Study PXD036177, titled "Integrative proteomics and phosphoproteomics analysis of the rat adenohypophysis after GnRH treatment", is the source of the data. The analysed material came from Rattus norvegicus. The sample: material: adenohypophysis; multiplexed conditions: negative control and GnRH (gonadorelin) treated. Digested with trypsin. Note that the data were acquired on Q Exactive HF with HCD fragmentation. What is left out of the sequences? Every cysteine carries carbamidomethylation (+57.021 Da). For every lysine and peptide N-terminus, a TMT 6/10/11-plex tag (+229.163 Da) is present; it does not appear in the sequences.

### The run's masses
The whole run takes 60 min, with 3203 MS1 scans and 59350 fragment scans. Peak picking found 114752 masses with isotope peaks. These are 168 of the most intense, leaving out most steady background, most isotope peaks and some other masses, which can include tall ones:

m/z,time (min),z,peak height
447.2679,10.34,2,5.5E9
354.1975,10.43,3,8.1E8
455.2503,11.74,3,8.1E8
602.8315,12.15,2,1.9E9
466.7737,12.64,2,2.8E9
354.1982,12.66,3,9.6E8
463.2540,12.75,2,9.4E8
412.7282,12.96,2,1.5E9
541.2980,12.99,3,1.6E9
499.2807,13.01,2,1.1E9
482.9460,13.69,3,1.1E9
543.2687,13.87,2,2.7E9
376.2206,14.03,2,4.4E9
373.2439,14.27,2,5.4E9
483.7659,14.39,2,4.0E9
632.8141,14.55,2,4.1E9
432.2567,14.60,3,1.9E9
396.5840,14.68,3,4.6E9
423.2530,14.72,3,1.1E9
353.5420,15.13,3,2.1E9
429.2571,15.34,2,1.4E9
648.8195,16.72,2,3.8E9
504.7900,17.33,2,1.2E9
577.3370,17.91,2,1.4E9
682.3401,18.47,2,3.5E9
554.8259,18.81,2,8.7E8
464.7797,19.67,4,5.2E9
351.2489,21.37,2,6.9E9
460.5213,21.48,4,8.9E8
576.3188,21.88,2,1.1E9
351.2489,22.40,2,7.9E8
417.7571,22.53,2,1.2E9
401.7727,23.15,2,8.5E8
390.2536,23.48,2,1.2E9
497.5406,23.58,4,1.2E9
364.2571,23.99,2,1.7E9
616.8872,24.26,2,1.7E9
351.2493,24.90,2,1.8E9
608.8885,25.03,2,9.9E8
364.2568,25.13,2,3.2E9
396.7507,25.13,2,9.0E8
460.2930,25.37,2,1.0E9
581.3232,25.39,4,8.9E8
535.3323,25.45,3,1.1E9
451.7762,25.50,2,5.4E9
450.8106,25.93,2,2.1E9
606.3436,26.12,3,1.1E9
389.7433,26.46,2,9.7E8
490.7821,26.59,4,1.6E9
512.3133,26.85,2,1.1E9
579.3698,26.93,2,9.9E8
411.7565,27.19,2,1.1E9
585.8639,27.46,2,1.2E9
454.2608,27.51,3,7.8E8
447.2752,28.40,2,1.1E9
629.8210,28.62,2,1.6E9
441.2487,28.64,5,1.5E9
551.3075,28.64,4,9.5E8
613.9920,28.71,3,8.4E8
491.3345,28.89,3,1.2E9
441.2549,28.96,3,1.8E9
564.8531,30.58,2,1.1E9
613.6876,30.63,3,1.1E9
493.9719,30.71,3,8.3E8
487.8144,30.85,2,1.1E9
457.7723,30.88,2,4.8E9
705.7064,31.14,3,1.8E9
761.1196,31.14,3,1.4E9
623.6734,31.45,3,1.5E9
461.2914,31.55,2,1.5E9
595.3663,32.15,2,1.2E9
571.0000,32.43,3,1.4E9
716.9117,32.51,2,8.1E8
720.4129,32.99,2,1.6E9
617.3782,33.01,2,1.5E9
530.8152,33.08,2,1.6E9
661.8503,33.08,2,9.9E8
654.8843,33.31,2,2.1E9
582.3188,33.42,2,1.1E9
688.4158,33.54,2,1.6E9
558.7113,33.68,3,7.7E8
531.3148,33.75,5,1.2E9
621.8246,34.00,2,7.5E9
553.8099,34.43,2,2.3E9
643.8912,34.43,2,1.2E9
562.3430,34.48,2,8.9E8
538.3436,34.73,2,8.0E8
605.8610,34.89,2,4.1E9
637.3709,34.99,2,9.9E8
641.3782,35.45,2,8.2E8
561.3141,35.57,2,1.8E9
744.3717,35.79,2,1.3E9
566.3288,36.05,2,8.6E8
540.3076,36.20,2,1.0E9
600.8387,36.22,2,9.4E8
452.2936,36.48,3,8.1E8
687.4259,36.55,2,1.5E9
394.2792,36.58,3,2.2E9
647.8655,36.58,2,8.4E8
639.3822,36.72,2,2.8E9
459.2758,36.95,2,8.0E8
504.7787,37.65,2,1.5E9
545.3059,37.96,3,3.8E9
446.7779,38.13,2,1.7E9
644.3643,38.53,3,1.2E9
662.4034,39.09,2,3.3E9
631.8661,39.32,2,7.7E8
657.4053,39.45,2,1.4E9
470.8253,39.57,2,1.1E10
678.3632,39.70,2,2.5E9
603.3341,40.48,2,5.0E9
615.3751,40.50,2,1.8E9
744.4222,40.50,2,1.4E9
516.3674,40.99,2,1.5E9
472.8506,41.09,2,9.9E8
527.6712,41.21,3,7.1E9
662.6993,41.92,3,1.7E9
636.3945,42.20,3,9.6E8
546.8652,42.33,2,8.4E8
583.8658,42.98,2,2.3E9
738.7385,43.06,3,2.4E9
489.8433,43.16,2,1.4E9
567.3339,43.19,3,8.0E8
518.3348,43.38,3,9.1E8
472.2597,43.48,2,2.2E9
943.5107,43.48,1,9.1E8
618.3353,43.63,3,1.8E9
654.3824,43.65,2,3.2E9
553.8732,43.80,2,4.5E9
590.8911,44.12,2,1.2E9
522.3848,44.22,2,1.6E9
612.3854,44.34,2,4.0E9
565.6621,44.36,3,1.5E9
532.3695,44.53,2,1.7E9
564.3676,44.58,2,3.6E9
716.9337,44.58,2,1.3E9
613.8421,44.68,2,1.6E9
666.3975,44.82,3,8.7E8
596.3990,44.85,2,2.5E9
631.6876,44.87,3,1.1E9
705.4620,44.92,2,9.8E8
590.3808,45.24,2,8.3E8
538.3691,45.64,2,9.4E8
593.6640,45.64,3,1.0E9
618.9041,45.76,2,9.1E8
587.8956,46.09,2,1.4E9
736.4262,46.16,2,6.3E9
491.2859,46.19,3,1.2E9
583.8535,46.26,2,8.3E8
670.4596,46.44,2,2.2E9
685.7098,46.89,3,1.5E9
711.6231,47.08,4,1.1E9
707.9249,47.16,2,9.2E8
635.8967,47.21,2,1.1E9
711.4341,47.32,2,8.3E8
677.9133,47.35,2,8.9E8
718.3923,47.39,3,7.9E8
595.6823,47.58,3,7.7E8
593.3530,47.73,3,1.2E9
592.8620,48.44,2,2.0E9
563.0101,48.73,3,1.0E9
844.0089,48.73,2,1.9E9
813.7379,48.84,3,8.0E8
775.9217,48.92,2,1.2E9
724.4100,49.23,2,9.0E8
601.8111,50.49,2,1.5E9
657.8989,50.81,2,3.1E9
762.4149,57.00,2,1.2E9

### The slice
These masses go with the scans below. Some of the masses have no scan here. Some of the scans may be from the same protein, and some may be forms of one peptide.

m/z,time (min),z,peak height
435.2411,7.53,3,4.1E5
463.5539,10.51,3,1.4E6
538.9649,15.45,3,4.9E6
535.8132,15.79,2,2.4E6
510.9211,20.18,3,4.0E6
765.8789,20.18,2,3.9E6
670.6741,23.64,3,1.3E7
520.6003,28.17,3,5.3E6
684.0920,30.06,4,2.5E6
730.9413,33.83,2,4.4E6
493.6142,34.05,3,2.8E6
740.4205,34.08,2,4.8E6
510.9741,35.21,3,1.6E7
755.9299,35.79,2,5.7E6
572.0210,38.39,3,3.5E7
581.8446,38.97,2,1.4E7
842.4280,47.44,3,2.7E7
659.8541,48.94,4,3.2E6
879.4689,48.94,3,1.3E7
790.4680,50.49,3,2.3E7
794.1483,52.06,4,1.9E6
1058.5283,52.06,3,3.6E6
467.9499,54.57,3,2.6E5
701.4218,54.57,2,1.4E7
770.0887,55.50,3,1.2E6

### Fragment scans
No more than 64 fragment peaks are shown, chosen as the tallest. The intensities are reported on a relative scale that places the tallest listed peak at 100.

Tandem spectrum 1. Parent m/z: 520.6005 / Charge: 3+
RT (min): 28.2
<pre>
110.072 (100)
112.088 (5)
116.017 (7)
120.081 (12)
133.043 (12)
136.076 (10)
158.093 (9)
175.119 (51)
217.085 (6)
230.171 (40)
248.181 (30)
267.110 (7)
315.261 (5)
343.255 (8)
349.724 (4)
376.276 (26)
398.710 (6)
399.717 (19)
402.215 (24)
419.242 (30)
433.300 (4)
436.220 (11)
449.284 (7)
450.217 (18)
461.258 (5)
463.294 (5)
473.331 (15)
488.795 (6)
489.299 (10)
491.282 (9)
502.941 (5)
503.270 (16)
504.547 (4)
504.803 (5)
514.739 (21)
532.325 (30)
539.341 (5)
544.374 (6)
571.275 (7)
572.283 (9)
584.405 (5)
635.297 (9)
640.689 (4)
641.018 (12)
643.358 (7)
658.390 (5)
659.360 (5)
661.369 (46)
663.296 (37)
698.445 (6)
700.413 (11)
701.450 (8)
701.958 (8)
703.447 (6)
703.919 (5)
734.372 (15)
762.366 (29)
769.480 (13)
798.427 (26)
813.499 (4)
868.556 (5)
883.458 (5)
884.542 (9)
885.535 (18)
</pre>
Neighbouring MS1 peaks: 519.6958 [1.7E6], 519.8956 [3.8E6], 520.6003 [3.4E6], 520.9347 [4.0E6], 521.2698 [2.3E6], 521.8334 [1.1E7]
Peak annotations: 175.12 -> y1, 419.24 -> y3, 532.33 -> y4, 661.37 -> y5, 798.43 -> y6, 399.72 -> y6(2+), 402.22 -> b2, 503.27 -> b3, 663.30 -> b4, 762.37 -> b5, 450.22 -> b6(2+), 514.74 -> b7(2+), 571.28 -> b8(2+), 158.09 -> y1-NH3, 643.36 -> y5-H2O, 734.37 -> a5, 267.11 -> internal-HE, 110.07 -> imm(H), 112.09 -> imm(R-NH3), 120.08 -> imm(F), 133.04 -> imm(C(cam)), 230.17 -> tag ion
Assignment: GDTCVHEIPFR (confidence 0.99)
Source protein: SZT2 subunit of KICSTOR complex (Szt2, D3ZUQ8)

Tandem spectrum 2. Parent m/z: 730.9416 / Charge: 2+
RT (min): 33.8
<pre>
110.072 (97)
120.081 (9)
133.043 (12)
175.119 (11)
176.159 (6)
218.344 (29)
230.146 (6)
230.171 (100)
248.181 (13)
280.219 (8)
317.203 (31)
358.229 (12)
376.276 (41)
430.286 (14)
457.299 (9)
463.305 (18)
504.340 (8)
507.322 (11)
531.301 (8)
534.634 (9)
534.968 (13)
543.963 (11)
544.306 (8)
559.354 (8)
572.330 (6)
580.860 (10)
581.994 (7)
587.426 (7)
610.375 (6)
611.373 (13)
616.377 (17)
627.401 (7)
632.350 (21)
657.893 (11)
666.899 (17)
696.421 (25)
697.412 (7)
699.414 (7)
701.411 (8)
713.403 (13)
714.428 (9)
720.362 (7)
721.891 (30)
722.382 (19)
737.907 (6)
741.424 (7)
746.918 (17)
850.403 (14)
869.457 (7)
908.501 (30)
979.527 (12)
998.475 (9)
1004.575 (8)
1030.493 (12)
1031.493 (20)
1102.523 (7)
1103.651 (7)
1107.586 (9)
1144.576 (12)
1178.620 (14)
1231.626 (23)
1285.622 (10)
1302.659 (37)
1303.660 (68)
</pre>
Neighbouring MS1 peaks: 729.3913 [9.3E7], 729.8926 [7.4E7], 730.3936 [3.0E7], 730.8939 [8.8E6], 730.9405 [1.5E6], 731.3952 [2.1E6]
Peak annotations: 376.28 -> y1, 463.31 -> y2, 1004.58 -> y7, 1103.65 -> y8, 358.23 -> b1, 457.30 -> b2, 627.40 -> b4, 610.38 -> b4-NH3, 230.17 -> tag ion
Assignment: QVAVEELSK (confidence 0.90)
Source protein: Ribosyldihydronicotinamide dehydrogenase [quinone] (Nqo2, Q6AY80)

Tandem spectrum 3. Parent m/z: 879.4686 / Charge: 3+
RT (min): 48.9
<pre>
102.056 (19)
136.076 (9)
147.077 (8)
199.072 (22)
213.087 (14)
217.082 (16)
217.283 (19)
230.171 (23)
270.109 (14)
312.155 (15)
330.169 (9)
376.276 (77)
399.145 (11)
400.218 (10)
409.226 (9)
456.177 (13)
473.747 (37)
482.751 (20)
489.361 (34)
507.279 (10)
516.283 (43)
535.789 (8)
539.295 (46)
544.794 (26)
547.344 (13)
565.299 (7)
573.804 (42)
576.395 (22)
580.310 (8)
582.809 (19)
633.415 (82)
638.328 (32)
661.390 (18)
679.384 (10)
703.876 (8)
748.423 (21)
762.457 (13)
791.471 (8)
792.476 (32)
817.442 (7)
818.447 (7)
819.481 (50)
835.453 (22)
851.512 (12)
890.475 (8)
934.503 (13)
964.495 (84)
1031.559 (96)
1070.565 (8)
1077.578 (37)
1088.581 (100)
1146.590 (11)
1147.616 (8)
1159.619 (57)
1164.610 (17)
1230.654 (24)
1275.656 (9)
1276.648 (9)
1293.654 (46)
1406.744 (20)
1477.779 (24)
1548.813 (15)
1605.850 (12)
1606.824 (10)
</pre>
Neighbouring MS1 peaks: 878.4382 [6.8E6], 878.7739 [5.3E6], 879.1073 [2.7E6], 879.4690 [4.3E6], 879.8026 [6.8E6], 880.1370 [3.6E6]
Peak annotations: 376.28 -> y1, 489.36 -> y2, 576.40 -> y3, 633.42 -> y4, 762.46 -> y5, 819.48 -> y6, 934.50 -> y7, 1031.56 -> y8, 516.28 -> y8(2+), 1088.58 -> y9, 544.79 -> y9(2+), 1159.62 -> y10, 580.31 -> y10(2+), 1230.65 -> y11, 547.34 -> b3, 661.39 -> b4, 748.42 -> b5, 835.45 -> b6, 964.50 -> b7, 1077.58 -> b8, 1164.61 -> b9, 1293.65 -> b10, 1406.74 -> b11, 1477.78 -> b12, 1548.81 -> b13, 507.28 -> y8-H2O(2+), 1070.57 -> y9-H2O, 535.79 -> y9-H2O(2+), 817.44 -> b6-H2O, 199.07 -> internal-SE-H2O, 213.09 -> internal-PD, 217.08 -> internal-SE, 270.11 -> internal-GPD, 312.16 -> internal-SEL-H2O, 330.17 -> internal-SEL, 102.06 -> imm(E), 230.17 -> tag ion, 818.45 -> b6-H2O M+1
Assignment: GFLNSSELSELAAGPDGEGSLK (confidence 0.99)
Source protein: Elongation factor Ts, mitochondrial (Tsfm, Q9QYU2)

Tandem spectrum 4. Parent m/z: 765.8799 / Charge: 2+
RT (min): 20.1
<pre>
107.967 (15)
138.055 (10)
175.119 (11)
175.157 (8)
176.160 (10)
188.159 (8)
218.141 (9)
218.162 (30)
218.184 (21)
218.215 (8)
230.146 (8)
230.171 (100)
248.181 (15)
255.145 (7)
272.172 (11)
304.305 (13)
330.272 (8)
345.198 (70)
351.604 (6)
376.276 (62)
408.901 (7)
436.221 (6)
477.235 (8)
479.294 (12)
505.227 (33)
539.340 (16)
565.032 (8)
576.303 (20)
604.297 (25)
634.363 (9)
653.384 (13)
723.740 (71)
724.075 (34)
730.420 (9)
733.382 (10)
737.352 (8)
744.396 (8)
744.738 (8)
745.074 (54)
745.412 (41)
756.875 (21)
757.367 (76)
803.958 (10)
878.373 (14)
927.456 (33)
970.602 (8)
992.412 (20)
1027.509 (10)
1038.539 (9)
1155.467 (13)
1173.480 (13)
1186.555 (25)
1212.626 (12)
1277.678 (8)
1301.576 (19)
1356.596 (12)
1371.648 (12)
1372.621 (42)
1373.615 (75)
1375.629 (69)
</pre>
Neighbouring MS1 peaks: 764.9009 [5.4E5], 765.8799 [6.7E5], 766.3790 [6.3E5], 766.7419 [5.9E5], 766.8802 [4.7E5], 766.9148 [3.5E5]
Peak annotations: 376.28 -> y1, 539.34 -> y2, 653.38 -> y3, 927.46 -> y5, 1186.56 -> y7, 345.20 -> b1, 505.23 -> b2, 604.30 -> b3, 878.37 -> b5, 992.41 -> b6, 1155.47 -> b7, 477.24 -> a2, 576.30 -> a3, 756.88 -> precursor-H2O(2+), 757.37 -> precursor-NH3(2+), 230.17 -> tag ion
Assignment: DCVCNNYK (confidence 0.99)
Source protein: Epithelial cell adhesion molecule (Epcam, O55159)

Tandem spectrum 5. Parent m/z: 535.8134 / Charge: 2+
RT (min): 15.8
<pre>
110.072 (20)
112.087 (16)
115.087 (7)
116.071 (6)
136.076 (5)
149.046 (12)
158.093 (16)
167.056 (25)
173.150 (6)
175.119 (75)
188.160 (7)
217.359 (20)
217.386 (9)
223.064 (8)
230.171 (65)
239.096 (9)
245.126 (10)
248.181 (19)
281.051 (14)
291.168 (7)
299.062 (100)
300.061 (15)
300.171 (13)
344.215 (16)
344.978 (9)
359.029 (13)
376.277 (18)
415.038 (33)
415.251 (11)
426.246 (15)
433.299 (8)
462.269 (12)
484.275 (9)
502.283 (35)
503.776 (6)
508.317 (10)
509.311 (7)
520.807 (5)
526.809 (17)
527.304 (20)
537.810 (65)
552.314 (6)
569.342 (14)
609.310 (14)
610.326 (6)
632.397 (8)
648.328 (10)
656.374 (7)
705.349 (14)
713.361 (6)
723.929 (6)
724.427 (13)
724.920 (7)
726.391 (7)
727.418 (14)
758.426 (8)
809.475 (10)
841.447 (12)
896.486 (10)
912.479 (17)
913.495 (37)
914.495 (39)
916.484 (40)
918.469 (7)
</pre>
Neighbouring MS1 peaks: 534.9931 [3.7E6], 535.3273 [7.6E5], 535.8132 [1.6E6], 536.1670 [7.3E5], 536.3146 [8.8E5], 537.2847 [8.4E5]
Peak annotations: 175.12 -> y1, 569.34 -> y5, 656.37 -> y6, 727.42 -> y7, 344.22 -> b1, 415.25 -> b2, 502.28 -> b3, 809.48 -> b6, 158.09 -> y1-NH3, 245.13 -> y2-NH3, 552.31 -> y5-NH3, 484.28 -> b3-H2O, 526.81 -> precursor-H2O(2+), 527.30 -> precursor-NH3(2+), 112.09 -> imm(R-NH3), 230.17 -> tag ion
Assignment: NASPPLSR (confidence 0.99)
Source protein: SZT2 subunit of KICSTOR complex (Szt2, D3ZUQ8)

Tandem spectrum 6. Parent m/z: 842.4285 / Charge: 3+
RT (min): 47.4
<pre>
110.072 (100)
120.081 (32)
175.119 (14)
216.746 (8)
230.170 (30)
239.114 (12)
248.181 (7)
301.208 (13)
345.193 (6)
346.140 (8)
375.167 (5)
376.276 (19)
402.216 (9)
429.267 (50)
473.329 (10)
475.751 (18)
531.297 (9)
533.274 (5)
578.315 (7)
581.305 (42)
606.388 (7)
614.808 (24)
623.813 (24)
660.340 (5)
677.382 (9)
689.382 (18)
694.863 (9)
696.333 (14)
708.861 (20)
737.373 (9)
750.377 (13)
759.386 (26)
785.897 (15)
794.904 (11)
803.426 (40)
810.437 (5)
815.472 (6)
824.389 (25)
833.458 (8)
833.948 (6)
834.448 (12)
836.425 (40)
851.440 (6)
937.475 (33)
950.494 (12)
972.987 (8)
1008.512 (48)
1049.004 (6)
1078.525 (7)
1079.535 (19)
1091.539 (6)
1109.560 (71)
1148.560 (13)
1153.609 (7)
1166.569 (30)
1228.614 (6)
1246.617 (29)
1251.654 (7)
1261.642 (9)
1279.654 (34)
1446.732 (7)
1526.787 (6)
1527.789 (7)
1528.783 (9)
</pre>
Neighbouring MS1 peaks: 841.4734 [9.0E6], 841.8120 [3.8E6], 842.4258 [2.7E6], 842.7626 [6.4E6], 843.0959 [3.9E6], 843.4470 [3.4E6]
Peak annotations: 175.12 -> y1, 581.31 -> y5, 696.33 -> y6, 824.39 -> y7, 937.48 -> y8, 1008.51 -> y9, 1109.56 -> y10, 1246.62 -> y11, 623.81 -> y11(2+), 1446.73 -> y13, 1049.00 -> y18(2+), 301.21 -> b1, 429.27 -> b2, 689.38 -> b4, 803.43 -> b5, 950.49 -> b6, 1079.54 -> b7, 1166.57 -> b8, 1279.65 -> b9, 708.86 -> b10(2+), 759.39 -> b11(2+), 794.90 -> b12(2+), 851.44 -> b13(2+), 972.99 -> b15(2+), 1091.54 -> y10-H2O, 1228.61 -> y11-H2O, 614.81 -> y11-H2O(2+), 1148.56 -> b8-H2O, 1261.64 -> b9-H2O, 750.38 -> b11-H2O(2+), 785.90 -> b12-H2O(2+), 1251.65 -> a9, 836.43 -> precursor-H2O(3+), 239.11 -> internal-HT, 375.17 -> internal-PYN, 110.07 -> imm(H), 120.08 -> imm(F), 230.17 -> tag ion
Assignment: AQPYNFESLHTALQDTFASR (confidence 0.99)
Source protein: Epithelial cell adhesion molecule (Epcam, O55159)

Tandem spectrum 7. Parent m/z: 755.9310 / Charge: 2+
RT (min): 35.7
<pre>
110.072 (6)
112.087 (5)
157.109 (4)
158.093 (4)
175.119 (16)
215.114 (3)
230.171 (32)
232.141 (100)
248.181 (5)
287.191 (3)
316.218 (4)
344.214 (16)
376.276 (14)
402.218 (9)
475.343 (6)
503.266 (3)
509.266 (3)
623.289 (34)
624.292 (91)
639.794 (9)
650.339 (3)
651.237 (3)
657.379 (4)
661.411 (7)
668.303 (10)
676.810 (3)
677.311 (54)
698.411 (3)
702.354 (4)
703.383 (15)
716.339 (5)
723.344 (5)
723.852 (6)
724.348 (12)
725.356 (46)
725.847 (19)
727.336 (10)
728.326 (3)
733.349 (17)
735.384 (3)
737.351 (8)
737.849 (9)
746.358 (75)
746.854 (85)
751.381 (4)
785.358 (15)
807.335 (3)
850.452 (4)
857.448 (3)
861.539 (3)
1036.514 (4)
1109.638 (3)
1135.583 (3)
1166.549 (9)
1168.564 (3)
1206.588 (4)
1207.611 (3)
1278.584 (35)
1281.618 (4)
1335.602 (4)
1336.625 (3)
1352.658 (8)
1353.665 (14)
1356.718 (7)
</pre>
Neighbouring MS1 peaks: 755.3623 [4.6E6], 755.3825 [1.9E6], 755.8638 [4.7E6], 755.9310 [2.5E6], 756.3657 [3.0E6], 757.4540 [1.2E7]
Peak annotations: 376.28 -> y1, 475.34 -> y2, 661.41 -> y4, 1109.64 -> y8, 287.19 -> b1, 402.22 -> b2, 503.27 -> b3, 650.34 -> b4, 751.38 -> b5, 850.45 -> b6, 1036.51 -> b8, 1135.58 -> b9, 230.17 -> tag ion
Assignment: GDTFTVGEVK (confidence 0.90)
Source protein: DNA topoisomerase (Top3b, D4A9Z2)

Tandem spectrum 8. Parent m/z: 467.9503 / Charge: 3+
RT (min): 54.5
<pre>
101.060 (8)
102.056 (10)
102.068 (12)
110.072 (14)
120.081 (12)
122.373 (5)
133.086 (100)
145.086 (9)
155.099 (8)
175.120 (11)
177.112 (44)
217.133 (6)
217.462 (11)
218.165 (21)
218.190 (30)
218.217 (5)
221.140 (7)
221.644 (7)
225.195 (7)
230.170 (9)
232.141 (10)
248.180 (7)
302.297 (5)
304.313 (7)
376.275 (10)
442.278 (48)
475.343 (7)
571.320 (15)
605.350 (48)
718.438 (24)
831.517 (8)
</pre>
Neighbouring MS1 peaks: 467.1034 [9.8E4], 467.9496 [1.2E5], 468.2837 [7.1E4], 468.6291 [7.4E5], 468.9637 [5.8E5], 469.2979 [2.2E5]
Peak annotations: 175.12 -> y1, 232.14 -> y2, 442.28 -> y4, 221.64 -> y4(2+), 571.32 -> y5, 605.35 -> b3, 718.44 -> b4, 831.52 -> b5, 102.06 -> imm(E), 120.08 -> imm(F), 230.17 -> tag ion
Assignment: FLDLLEPLGR (confidence 0.99)
Source protein: Spectrin beta chain (LOC314251, A6HCB4)

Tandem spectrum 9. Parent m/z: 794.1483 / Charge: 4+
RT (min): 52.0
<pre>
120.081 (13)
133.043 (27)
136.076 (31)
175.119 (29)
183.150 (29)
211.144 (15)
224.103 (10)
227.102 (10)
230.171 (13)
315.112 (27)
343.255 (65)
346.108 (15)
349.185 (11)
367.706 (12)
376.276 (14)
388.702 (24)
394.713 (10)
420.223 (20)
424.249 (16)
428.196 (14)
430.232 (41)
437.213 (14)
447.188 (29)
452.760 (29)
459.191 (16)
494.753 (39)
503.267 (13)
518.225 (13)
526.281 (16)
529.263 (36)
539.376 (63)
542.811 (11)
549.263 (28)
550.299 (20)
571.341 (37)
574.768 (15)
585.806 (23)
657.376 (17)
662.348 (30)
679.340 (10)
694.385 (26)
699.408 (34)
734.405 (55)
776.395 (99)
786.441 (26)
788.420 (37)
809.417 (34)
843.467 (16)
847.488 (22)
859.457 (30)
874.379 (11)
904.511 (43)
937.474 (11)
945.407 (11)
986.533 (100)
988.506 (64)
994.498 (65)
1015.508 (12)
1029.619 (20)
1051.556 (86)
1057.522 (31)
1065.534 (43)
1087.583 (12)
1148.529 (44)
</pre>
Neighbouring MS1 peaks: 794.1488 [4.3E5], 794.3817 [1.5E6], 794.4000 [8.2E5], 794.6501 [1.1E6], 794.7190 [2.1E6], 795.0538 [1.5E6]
Peak annotations: 175.12 -> y1, 349.19 -> y3, 420.22 -> y4, 549.26 -> y5, 662.35 -> y6, 809.42 -> y7, 937.47 -> y8, 994.50 -> y9, 1065.53 -> y10, 571.34 -> b4, 734.41 -> b5, 847.49 -> b6, 904.51 -> b7, 1051.56 -> b8, 315.11 -> internal-PGC, 428.20 -> internal-PGCL, 447.19 -> internal-PAYD, 518.23 -> internal-PAYDA, 120.08 -> imm(F), 133.04 -> imm(C(cam)), 136.08 -> imm(Y), 230.17 -> tag ion
Assignment: GQGVYLGM(+15.99)PGCLPAYDALAGQFIEASSR (confidence 0.99)
Source protein: Endoplasmic reticulum resident protein 29 (Erp29, P52555)

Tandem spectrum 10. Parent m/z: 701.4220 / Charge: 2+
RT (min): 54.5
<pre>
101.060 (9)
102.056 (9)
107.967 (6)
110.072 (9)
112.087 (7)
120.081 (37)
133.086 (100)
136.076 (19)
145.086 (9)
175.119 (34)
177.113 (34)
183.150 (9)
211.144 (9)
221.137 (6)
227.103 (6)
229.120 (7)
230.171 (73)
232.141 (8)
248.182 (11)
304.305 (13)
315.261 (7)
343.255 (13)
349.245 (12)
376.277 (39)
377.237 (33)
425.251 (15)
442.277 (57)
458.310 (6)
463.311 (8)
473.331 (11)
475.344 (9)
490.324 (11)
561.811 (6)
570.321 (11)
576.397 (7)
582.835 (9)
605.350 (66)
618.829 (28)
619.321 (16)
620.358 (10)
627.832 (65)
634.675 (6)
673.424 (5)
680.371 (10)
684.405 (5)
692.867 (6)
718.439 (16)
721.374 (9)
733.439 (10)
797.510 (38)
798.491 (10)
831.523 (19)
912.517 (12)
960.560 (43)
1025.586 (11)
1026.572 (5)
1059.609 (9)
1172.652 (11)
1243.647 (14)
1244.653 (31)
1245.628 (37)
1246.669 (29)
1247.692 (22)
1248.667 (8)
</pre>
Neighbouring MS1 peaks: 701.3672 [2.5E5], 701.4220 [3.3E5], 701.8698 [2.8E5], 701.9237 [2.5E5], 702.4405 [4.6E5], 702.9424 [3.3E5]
The same neutral mass as scan 8, in a different charge state and at about the same time. Recurring here: scan 8's b3, b4, b5, y1, y2 and y4.
Peak annotations: 175.12 -> y1, 232.14 -> y2, 442.28 -> y4, 684.41 -> y6, 912.52 -> y8, 377.24 -> b1, 490.32 -> b2, 605.35 -> b3, 718.44 -> b4, 831.52 -> b5, 960.56 -> b6, 425.25 -> y4-NH3, 349.25 -> a1, 102.06 -> imm(E), 112.09 -> imm(R-NH3), 120.08 -> imm(F), 230.17 -> tag ion
Assignment: FLDLLEPLGR (confidence 0.99)
Source protein: Spectrin beta chain (LOC314251, A6HCB4)

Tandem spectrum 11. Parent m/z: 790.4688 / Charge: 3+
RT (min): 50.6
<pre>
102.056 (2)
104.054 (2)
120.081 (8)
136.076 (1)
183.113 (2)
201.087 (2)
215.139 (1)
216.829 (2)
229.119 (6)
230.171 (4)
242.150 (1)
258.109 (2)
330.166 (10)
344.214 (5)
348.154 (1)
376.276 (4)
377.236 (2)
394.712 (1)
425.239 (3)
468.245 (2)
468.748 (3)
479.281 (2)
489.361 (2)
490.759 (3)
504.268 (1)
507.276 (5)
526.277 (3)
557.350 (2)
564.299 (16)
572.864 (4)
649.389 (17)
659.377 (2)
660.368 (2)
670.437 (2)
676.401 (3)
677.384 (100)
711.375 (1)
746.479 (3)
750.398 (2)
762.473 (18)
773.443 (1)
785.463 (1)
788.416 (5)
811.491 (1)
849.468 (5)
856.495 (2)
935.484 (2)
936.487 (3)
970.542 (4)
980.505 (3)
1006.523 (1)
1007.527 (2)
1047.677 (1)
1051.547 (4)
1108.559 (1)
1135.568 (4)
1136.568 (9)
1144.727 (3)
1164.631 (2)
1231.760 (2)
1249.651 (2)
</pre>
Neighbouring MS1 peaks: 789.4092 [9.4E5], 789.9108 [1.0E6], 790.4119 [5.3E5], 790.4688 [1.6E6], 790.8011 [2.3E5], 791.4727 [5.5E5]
Peak annotations: 1047.68 -> y9, 1144.73 -> y10, 572.86 -> y10(2+), 1231.76 -> y11, 557.35 -> b3, 670.44 -> b4, 785.46 -> b5, 856.50 -> b6, 970.54 -> b7, 230.17 -> tag ion
Assignment: DIVIN(+0.98)ANPASPPLSLLVLHR (confidence 0.80)
Source protein: Aminoacyl tRNA synthase complex-interacting multifunctional protein 2 (Aimp2, Q32PX2), if the peptide is right

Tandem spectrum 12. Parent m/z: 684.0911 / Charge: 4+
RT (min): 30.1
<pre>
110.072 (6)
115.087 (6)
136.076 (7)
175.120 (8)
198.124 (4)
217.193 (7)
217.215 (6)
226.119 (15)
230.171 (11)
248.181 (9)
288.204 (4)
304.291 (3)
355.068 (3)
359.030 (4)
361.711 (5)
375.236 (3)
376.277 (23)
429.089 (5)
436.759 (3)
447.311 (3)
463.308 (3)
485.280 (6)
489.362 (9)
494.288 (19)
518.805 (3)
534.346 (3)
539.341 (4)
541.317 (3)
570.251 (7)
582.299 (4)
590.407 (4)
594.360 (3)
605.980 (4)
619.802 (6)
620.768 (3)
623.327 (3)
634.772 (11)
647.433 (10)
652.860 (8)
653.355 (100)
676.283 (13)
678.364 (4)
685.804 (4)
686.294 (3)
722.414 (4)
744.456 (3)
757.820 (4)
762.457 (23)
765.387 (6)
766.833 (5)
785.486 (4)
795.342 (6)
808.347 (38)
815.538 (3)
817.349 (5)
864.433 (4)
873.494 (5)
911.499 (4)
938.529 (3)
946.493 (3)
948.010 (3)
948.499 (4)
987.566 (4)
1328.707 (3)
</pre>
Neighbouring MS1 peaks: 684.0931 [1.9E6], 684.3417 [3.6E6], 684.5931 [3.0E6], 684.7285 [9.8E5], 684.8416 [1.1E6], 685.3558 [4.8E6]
Peak annotations: 376.28 -> y1, 489.36 -> y2, 590.41 -> y3, 647.43 -> y4, 762.46 -> y5, 987.57 -> y7, 494.29 -> y7(2+), 864.43 -> b5, 570.25 -> b7(2+), 634.77 -> b8(2+), 766.83 -> b10(2+), 817.35 -> b11(2+), 744.46 -> y5-H2O, 873.49 -> y6-NH3, 436.76 -> y6-H2O(2+), 485.28 -> y7-H2O(2+), 676.28 -> b9-H2O(2+), 757.82 -> b10-H2O(2+), 808.35 -> b11-H2O(2+), 198.12 -> internal-PQ-CO, 226.12 -> internal-PQ, 110.07 -> imm(H), 136.08 -> imm(Y), 230.17 -> tag ion
Assignment: LHCSHCDETYTLPQN(+0.98)GTIK (confidence 0.99)
Source protein: DNA topoisomerase (Top3b, D4A9Z2)

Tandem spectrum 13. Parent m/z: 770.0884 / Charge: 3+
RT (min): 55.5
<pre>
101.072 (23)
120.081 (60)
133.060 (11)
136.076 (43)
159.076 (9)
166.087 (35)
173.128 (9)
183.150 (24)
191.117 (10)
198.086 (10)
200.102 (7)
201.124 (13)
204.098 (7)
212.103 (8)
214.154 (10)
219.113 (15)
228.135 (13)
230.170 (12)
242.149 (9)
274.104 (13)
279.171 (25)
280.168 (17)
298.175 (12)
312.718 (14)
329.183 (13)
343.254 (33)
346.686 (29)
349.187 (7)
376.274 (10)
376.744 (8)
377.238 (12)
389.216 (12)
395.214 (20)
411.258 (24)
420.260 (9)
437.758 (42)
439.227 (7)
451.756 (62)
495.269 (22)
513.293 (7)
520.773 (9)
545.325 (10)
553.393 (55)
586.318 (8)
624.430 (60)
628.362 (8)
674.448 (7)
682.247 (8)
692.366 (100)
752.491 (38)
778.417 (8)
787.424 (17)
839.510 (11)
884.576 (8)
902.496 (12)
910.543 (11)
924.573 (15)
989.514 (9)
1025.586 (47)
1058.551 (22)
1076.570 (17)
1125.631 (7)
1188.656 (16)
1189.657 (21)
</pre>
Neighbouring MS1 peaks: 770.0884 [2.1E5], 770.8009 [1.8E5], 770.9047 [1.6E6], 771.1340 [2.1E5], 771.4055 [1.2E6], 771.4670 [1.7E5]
Peak annotations: 166.09 -> y1, 279.17 -> y2, 343.25 -> b1, 553.39 -> b3, 624.43 -> b4, 752.49 -> b5, 1025.59 -> b8, 1188.66 -> b9, 389.22 -> y3-H2O, 274.10 -> internal-SAD, 329.18 -> internal-TNL, 101.07 -> imm(Q), 120.08 -> imm(F), 136.08 -> imm(Y), 230.17 -> tag ion, 1189.66 -> b9 M+1
Assignment: LPLAQSADYGTNLQTVQLF (confidence 0.99)
Source protein: Spectrin beta chain (LOC314251, A6HCB4)

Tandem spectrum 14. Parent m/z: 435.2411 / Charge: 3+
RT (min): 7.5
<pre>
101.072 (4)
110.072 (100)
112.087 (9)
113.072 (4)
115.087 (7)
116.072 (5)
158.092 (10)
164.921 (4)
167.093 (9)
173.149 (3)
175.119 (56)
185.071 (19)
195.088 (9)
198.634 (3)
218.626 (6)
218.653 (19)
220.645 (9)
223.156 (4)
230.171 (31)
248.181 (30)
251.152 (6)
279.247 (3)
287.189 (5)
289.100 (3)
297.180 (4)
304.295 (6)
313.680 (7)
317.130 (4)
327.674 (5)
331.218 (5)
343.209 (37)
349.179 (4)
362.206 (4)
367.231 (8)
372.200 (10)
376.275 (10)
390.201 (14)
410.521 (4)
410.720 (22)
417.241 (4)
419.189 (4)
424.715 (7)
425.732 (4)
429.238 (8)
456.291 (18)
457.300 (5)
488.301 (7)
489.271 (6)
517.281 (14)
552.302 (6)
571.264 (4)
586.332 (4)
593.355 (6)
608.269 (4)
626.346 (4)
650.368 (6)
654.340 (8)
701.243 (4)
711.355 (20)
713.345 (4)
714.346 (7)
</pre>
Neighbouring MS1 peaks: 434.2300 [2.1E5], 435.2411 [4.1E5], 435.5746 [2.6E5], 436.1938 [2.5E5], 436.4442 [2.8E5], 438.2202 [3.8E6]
Peak annotations: 175.12 -> y1, 343.21 -> y3, 456.29 -> y4, 593.36 -> y5, 297.18 -> y5(2+), 650.37 -> y6, 331.22 -> b1, 517.28 -> b3, 654.34 -> b4, 327.67 -> b4(2+), 711.36 -> b5, 424.72 -> b6(2+), 158.09 -> y1-NH3, 626.35 -> a4, 429.24 -> precursor-H2O(3+), 167.09 -> internal-GH-CO, 195.09 -> internal-GH, 223.16 -> internal-HL-CO, 251.15 -> internal-HL, 110.07 -> imm(H), 112.09 -> imm(R-NH3), 230.17 -> tag ion
Assignment: TEGHGHLPAR (confidence 0.99)
Source protein: Centrosomal protein 350 (Cep350, D3ZCA4)

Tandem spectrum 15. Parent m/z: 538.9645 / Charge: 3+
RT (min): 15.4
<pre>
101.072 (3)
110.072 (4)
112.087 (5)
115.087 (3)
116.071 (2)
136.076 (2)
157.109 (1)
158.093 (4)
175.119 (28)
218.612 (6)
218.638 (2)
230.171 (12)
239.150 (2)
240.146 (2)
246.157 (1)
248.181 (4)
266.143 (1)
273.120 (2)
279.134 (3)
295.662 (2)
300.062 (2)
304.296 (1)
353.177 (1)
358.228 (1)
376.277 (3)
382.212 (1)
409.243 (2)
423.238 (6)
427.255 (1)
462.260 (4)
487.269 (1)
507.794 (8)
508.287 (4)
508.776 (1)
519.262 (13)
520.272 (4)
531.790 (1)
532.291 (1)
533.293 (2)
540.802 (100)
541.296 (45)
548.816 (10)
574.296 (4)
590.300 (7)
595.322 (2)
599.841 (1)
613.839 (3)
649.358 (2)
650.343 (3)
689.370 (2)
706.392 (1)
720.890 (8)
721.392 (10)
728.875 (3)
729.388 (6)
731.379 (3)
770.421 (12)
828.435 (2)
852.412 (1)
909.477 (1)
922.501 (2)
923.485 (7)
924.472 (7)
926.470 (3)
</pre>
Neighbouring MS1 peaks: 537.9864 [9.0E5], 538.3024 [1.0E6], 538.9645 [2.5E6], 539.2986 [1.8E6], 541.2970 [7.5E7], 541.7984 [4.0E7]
Peak annotations: 175.12 -> y1, 574.30 -> y5, 770.42 -> y7, 548.82 -> y10(2+), 519.26 -> b3, 590.30 -> b4, 689.37 -> b5, 423.24 -> b6(2+), 613.84 -> b10(2+), 720.89 -> b12(2+), 157.11 -> y1-H2O, 158.09 -> y1-NH3, 273.12 -> y2-NH3, 540.80 -> b9-H2O(2+), 541.30 -> b9-NH3(2+), 533.29 -> precursor-NH3(3+), 382.21 -> internal-PVGQ, 101.07 -> imm(Q), 112.09 -> imm(R-NH3), 230.17 -> tag ion, 721.39 -> b12(2+) M+1
Assignment: SSDAVRPVGQVDR (confidence 0.99)
Source protein: SZT2 subunit of KICSTOR complex (Szt2, D3ZUQ8)

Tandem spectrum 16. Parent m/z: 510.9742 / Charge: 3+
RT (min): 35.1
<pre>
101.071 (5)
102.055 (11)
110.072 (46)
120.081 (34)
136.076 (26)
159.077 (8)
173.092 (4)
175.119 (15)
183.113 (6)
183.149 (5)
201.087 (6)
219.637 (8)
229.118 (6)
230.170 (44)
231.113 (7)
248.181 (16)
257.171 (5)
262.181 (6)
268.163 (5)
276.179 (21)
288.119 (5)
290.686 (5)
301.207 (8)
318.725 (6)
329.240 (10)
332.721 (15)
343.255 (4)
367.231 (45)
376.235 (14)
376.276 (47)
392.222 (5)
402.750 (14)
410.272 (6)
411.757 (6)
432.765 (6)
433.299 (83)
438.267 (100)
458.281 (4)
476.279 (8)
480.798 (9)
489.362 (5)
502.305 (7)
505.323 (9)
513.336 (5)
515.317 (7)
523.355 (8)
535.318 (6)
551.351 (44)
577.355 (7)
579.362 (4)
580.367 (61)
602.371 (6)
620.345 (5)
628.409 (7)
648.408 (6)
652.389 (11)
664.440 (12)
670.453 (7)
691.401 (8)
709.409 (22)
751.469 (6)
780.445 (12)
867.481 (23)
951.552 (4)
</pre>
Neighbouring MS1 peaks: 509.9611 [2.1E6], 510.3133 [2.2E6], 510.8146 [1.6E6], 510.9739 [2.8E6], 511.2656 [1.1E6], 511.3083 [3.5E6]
Peak annotations: 376.28 -> y1, 433.30 -> y2, 580.37 -> y3, 290.69 -> y3(2+), 709.41 -> y4, 780.45 -> y5, 867.48 -> y6, 301.21 -> b1, 438.27 -> b2, 219.64 -> b2(2+), 551.35 -> b3, 276.18 -> b3(2+), 664.44 -> b4, 332.72 -> b4(2+), 751.47 -> b5, 376.24 -> b5(2+), 411.76 -> b6(2+), 951.55 -> b7, 476.28 -> b7(2+), 691.40 -> y4-H2O, 367.23 -> b5-H2O(2+), 402.75 -> b6-H2O(2+), 410.27 -> a2, 523.36 -> a3, 159.08 -> internal-SA, 173.09 -> internal-AE-CO, 201.09 -> internal-AE, 288.12 -> internal-SAE, 102.06 -> imm(E), 110.07 -> imm(H), 120.08 -> imm(F), 230.17 -> tag ion
Assignment: AHILSAEFGK (confidence 0.99)
Source protein: Spectrin beta chain (LOC314251, A6HCB4)

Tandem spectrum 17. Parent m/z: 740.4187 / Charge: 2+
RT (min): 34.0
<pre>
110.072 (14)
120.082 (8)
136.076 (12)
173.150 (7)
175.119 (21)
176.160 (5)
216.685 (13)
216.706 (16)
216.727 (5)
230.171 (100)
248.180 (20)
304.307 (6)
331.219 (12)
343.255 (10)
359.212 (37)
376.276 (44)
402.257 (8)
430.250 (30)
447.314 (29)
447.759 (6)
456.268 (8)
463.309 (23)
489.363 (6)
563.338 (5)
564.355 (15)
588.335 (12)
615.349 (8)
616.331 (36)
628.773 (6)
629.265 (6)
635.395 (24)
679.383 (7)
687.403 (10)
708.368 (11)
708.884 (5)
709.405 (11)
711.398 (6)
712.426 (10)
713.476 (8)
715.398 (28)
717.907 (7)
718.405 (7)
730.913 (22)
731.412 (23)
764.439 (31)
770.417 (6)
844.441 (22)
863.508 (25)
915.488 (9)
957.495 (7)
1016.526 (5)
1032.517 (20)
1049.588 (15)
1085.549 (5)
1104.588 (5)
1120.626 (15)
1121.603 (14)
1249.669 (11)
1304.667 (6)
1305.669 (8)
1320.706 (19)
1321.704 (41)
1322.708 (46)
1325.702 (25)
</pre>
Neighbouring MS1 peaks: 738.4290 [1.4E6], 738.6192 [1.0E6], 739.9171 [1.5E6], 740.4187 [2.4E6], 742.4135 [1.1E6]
Peak annotations: 376.28 -> y1, 463.31 -> y2, 564.36 -> y3, 635.40 -> y4, 764.44 -> y5, 863.51 -> y6, 1049.59 -> y7, 1120.63 -> y8, 359.21 -> b1, 430.25 -> b2, 616.33 -> b3, 715.40 -> b4, 844.44 -> b5, 915.49 -> b6, 1016.53 -> b7, 1085.55 -> b8-H2O, 331.22 -> a1, 402.26 -> a2, 588.34 -> a3, 687.40 -> a4, 730.91 -> precursor-H2O(2+), 731.41 -> precursor-NH3(2+), 230.17 -> tag ion
Assignment: EAWVEATSK picked at isotope +1 (confidence 0.99)
Source protein: DNA topoisomerase (Top3b, D4A9Z2)

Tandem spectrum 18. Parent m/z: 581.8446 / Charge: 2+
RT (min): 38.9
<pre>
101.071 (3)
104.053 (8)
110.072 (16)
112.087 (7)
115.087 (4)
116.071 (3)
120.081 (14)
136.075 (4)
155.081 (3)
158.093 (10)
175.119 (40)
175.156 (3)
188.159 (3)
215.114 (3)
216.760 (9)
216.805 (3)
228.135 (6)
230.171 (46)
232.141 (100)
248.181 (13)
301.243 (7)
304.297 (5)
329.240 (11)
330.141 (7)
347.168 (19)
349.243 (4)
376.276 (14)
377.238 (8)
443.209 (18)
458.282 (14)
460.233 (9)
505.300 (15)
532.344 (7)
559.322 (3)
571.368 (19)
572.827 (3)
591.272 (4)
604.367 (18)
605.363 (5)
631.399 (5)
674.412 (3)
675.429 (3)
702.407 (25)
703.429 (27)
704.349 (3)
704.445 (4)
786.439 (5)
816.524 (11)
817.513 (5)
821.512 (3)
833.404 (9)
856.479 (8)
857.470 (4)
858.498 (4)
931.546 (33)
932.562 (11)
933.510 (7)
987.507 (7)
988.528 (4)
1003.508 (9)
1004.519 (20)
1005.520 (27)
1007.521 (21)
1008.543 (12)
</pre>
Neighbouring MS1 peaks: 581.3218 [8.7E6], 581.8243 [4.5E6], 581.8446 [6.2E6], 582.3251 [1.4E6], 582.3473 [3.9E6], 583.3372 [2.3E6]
Peak annotations: 175.12 -> y1, 232.14 -> y2, 347.17 -> y3, 559.32 -> y5, 786.44 -> y7, 377.24 -> b1, 505.30 -> b2, 604.37 -> b3, 703.43 -> b4, 816.52 -> b5, 931.55 -> b6, 158.09 -> y1-NH3, 215.11 -> y2-NH3, 330.14 -> y3-NH3, 349.24 -> a1, 228.14 -> internal-QV, 101.07 -> imm(Q), 112.09 -> imm(R-NH3), 120.08 -> imm(F), 230.17 -> tag ion
Assignment: FQVVIN(+0.98)GR (confidence 0.99)
Source protein: Double-stranded RNA-specific adenosine deaminase (Adar, P55266)

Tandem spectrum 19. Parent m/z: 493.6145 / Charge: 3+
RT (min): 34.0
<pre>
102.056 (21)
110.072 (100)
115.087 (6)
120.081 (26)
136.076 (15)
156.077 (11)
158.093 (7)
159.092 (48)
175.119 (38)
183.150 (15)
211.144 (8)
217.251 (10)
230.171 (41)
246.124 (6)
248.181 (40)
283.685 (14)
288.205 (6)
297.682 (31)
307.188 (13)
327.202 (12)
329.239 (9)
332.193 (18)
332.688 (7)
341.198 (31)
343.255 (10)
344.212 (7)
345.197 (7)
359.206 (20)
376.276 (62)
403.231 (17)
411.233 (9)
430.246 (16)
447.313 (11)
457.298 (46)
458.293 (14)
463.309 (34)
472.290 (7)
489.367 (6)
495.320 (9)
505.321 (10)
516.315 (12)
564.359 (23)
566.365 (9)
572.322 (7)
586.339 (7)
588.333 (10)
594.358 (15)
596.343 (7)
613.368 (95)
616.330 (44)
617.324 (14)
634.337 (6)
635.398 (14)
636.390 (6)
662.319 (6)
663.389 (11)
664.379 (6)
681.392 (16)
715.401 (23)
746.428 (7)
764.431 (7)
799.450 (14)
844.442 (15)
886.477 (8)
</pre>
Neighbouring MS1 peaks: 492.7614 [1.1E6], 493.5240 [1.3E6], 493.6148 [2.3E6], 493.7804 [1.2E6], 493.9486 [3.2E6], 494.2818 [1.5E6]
Peak annotations: 376.28 -> y1, 463.31 -> y2, 564.36 -> y3, 635.40 -> y4, 764.43 -> y5, 359.21 -> b1, 430.25 -> b2, 616.33 -> b3, 715.40 -> b4, 844.44 -> b5, 746.43 -> y5-H2O, 588.33 -> a3, 102.06 -> imm(E), 159.09 -> imm(W), 230.17 -> tag ion
Assignment: EAWVEATSK (confidence 0.99)
Source protein: DNA topoisomerase (Top3b, D4A9Z2)

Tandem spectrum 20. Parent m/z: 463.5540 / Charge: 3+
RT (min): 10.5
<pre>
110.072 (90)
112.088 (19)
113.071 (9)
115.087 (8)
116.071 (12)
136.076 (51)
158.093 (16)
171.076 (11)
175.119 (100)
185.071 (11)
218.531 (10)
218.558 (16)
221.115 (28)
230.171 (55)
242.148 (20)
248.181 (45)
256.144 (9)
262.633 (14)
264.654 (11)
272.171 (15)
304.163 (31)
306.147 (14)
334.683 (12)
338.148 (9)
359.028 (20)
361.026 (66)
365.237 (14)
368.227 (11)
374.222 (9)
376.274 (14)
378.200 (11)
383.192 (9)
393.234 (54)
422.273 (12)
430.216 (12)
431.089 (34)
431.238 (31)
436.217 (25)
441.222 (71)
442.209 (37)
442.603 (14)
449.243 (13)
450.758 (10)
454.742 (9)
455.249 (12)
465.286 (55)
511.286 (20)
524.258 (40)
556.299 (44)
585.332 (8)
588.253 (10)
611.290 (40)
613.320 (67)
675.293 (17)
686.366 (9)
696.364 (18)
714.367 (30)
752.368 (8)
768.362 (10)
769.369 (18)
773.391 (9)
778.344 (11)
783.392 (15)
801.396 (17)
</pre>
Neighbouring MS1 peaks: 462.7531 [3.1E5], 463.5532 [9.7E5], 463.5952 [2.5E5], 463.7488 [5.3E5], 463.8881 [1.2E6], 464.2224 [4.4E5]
Peak annotations: 175.12 -> y1, 304.16 -> y2, 441.22 -> y3, 221.12 -> y3(2+), 588.25 -> y4, 675.29 -> y5, 338.15 -> y5(2+), 393.23 -> b1, 556.30 -> b2, 613.32 -> b3, 714.37 -> b4, 801.40 -> b5, 158.09 -> y1-NH3, 524.26 -> y4-CH4SO, 611.29 -> y5-CH4SO, 306.15 -> y5-CH4SO(2+), 696.36 -> b4-H2O, 783.39 -> b5-H2O, 365.24 -> a1, 585.33 -> a3, 110.07 -> imm(H), 112.09 -> imm(R-NH3), 136.08 -> imm(Y), 230.17 -> tag ion
Assignment: YYGTSM(+15.99)HER (confidence 0.99)
Source protein: Carnosine N-methyltransferase (Carnmt1, Q5BJZ6)

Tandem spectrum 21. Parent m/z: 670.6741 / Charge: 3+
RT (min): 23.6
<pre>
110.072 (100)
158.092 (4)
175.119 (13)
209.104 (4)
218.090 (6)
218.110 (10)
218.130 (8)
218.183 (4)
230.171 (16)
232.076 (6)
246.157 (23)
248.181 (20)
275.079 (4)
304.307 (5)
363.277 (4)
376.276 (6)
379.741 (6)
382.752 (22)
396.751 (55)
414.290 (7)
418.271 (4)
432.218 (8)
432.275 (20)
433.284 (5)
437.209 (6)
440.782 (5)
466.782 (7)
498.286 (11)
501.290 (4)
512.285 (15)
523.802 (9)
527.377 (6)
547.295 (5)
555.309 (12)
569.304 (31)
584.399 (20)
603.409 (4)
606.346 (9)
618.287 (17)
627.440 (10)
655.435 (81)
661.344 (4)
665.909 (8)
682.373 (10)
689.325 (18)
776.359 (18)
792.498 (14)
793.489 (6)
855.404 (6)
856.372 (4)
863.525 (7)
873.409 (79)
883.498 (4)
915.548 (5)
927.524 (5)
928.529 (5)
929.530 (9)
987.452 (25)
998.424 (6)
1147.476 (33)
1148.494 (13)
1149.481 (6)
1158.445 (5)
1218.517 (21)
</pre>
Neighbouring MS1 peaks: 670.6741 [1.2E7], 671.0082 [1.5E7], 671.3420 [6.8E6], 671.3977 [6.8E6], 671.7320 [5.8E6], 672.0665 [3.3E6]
Peak annotations: 175.12 -> y1, 246.16 -> y2, 432.22 -> y4, 618.29 -> y6, 689.33 -> y7, 776.36 -> y8, 873.41 -> y9, 437.21 -> y9(2+), 987.45 -> y10, 1147.48 -> y11, 1218.52 -> y12, 414.29 -> b2, 527.38 -> b3, 584.40 -> b4, 655.44 -> b5, 792.50 -> b6, 396.75 -> b6(2+), 863.53 -> b7, 432.28 -> b7(2+), 512.29 -> b8(2+), 569.30 -> b9(2+), 661.34 -> b11(2+), 158.09 -> y1-NH3, 855.40 -> y9-H2O, 856.37 -> y9-NH3, 627.44 -> a5, 209.10 -> internal-AH, 232.08 -> internal-AC, 275.08 -> internal-CN, 110.07 -> imm(H), 230.17 -> tag ion
Assignment: LAIGAHACNPSAGEGEAR (confidence 0.99)
Source protein: TEN1 subunit of CST complex (Ten1, A0ABK0LG84)

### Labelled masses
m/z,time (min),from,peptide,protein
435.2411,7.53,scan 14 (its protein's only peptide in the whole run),TEGHGHLPAR,Cep350 (rests on one peptide)
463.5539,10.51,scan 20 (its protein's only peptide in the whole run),YYGTSM(+15.99)HER,Carnmt1 (rests on one peptide)
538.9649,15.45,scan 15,SSDAVRPVGQVDR,Szt2
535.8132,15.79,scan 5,NASPPLSR,Szt2
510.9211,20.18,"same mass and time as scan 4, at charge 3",DCVCNNYK,Epcam
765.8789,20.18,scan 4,DCVCNNYK,Epcam
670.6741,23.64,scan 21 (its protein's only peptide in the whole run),LAIGAHACNPSAGEGEAR,Ten1 (rests on one peptide)
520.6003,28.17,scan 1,GDTCVHEIPFR,Szt2
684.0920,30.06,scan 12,LHCSHCDETYTLPQN(+0.98)GTIK,Top3b
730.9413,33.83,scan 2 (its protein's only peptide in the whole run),QVAVEELSK,Nqo2 (rests on one peptide)
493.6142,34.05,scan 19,EAWVEATSK,Top3b
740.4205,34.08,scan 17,EAWVEATSK picked at isotope +1,Top3b
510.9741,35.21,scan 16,AHILSAEFGK,Spectrin beta chain (A6HCB4)
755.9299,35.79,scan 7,GDTFTVGEVK,Top3b
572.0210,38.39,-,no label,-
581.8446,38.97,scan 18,FQVVIN(+0.98)GR,Adar
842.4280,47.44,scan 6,AQPYNFESLHTALQDTFASR,Epcam
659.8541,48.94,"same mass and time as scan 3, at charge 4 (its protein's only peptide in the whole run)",GFLNSSELSELAAGPDGEGSLK,Tsfm (rests on one peptide)
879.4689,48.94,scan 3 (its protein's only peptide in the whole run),GFLNSSELSELAAGPDGEGSLK,Tsfm (rests on one peptide)
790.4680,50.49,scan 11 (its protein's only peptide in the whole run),DIVIN(+0.98)ANPASPPLSLLVLHR (uncertain),"Aimp2, if the peptide is right (rests on one peptide)"
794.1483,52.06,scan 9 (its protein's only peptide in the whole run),GQGVYLGM(+15.99)PGCLPAYDALAGQFIEASSR,Erp29 (rests on one peptide)
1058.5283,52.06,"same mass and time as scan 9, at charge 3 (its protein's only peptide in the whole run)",GQGVYLGM(+15.99)PGCLPAYDALAGQFIEASSR,Erp29 (rests on one peptide)
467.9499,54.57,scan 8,FLDLLEPLGR,Spectrin beta chain (A6HCB4)
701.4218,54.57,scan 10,FLDLLEPLGR,Spectrin beta chain (A6HCB4)
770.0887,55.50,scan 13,LPLAQSADYGTNLQTVQLF,Spectrin beta chain (A6HCB4)

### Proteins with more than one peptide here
- Scans 1, 5 and 15: 3 peptides of SZT2 subunit of KICSTOR complex (Szt2, D3ZUQ8). These scans cover residues 981-991, 2144-2156 and 2734-2741 of its 3431 residues.
- Scans 4 and 6: 2 peptides of Epithelial cell adhesion molecule (Epcam, O55159). These scans cover residues 26-33 and 154-173 of its 315 residues.
- Scans 7, 12, 17 and 19: 3 peptides of DNA topoisomerase (Top3b, D4A9Z2). These scans cover residues 282-290, 473-482 and 641-659 of its 862 residues.
- Scans 8, 10, 13 and 16: 3 peptides of Spectrin beta chain (LOC314251, A6HCB4). These scans cover residues 549-558, 1470-1479 and 1508-1526 of its 2347 residues.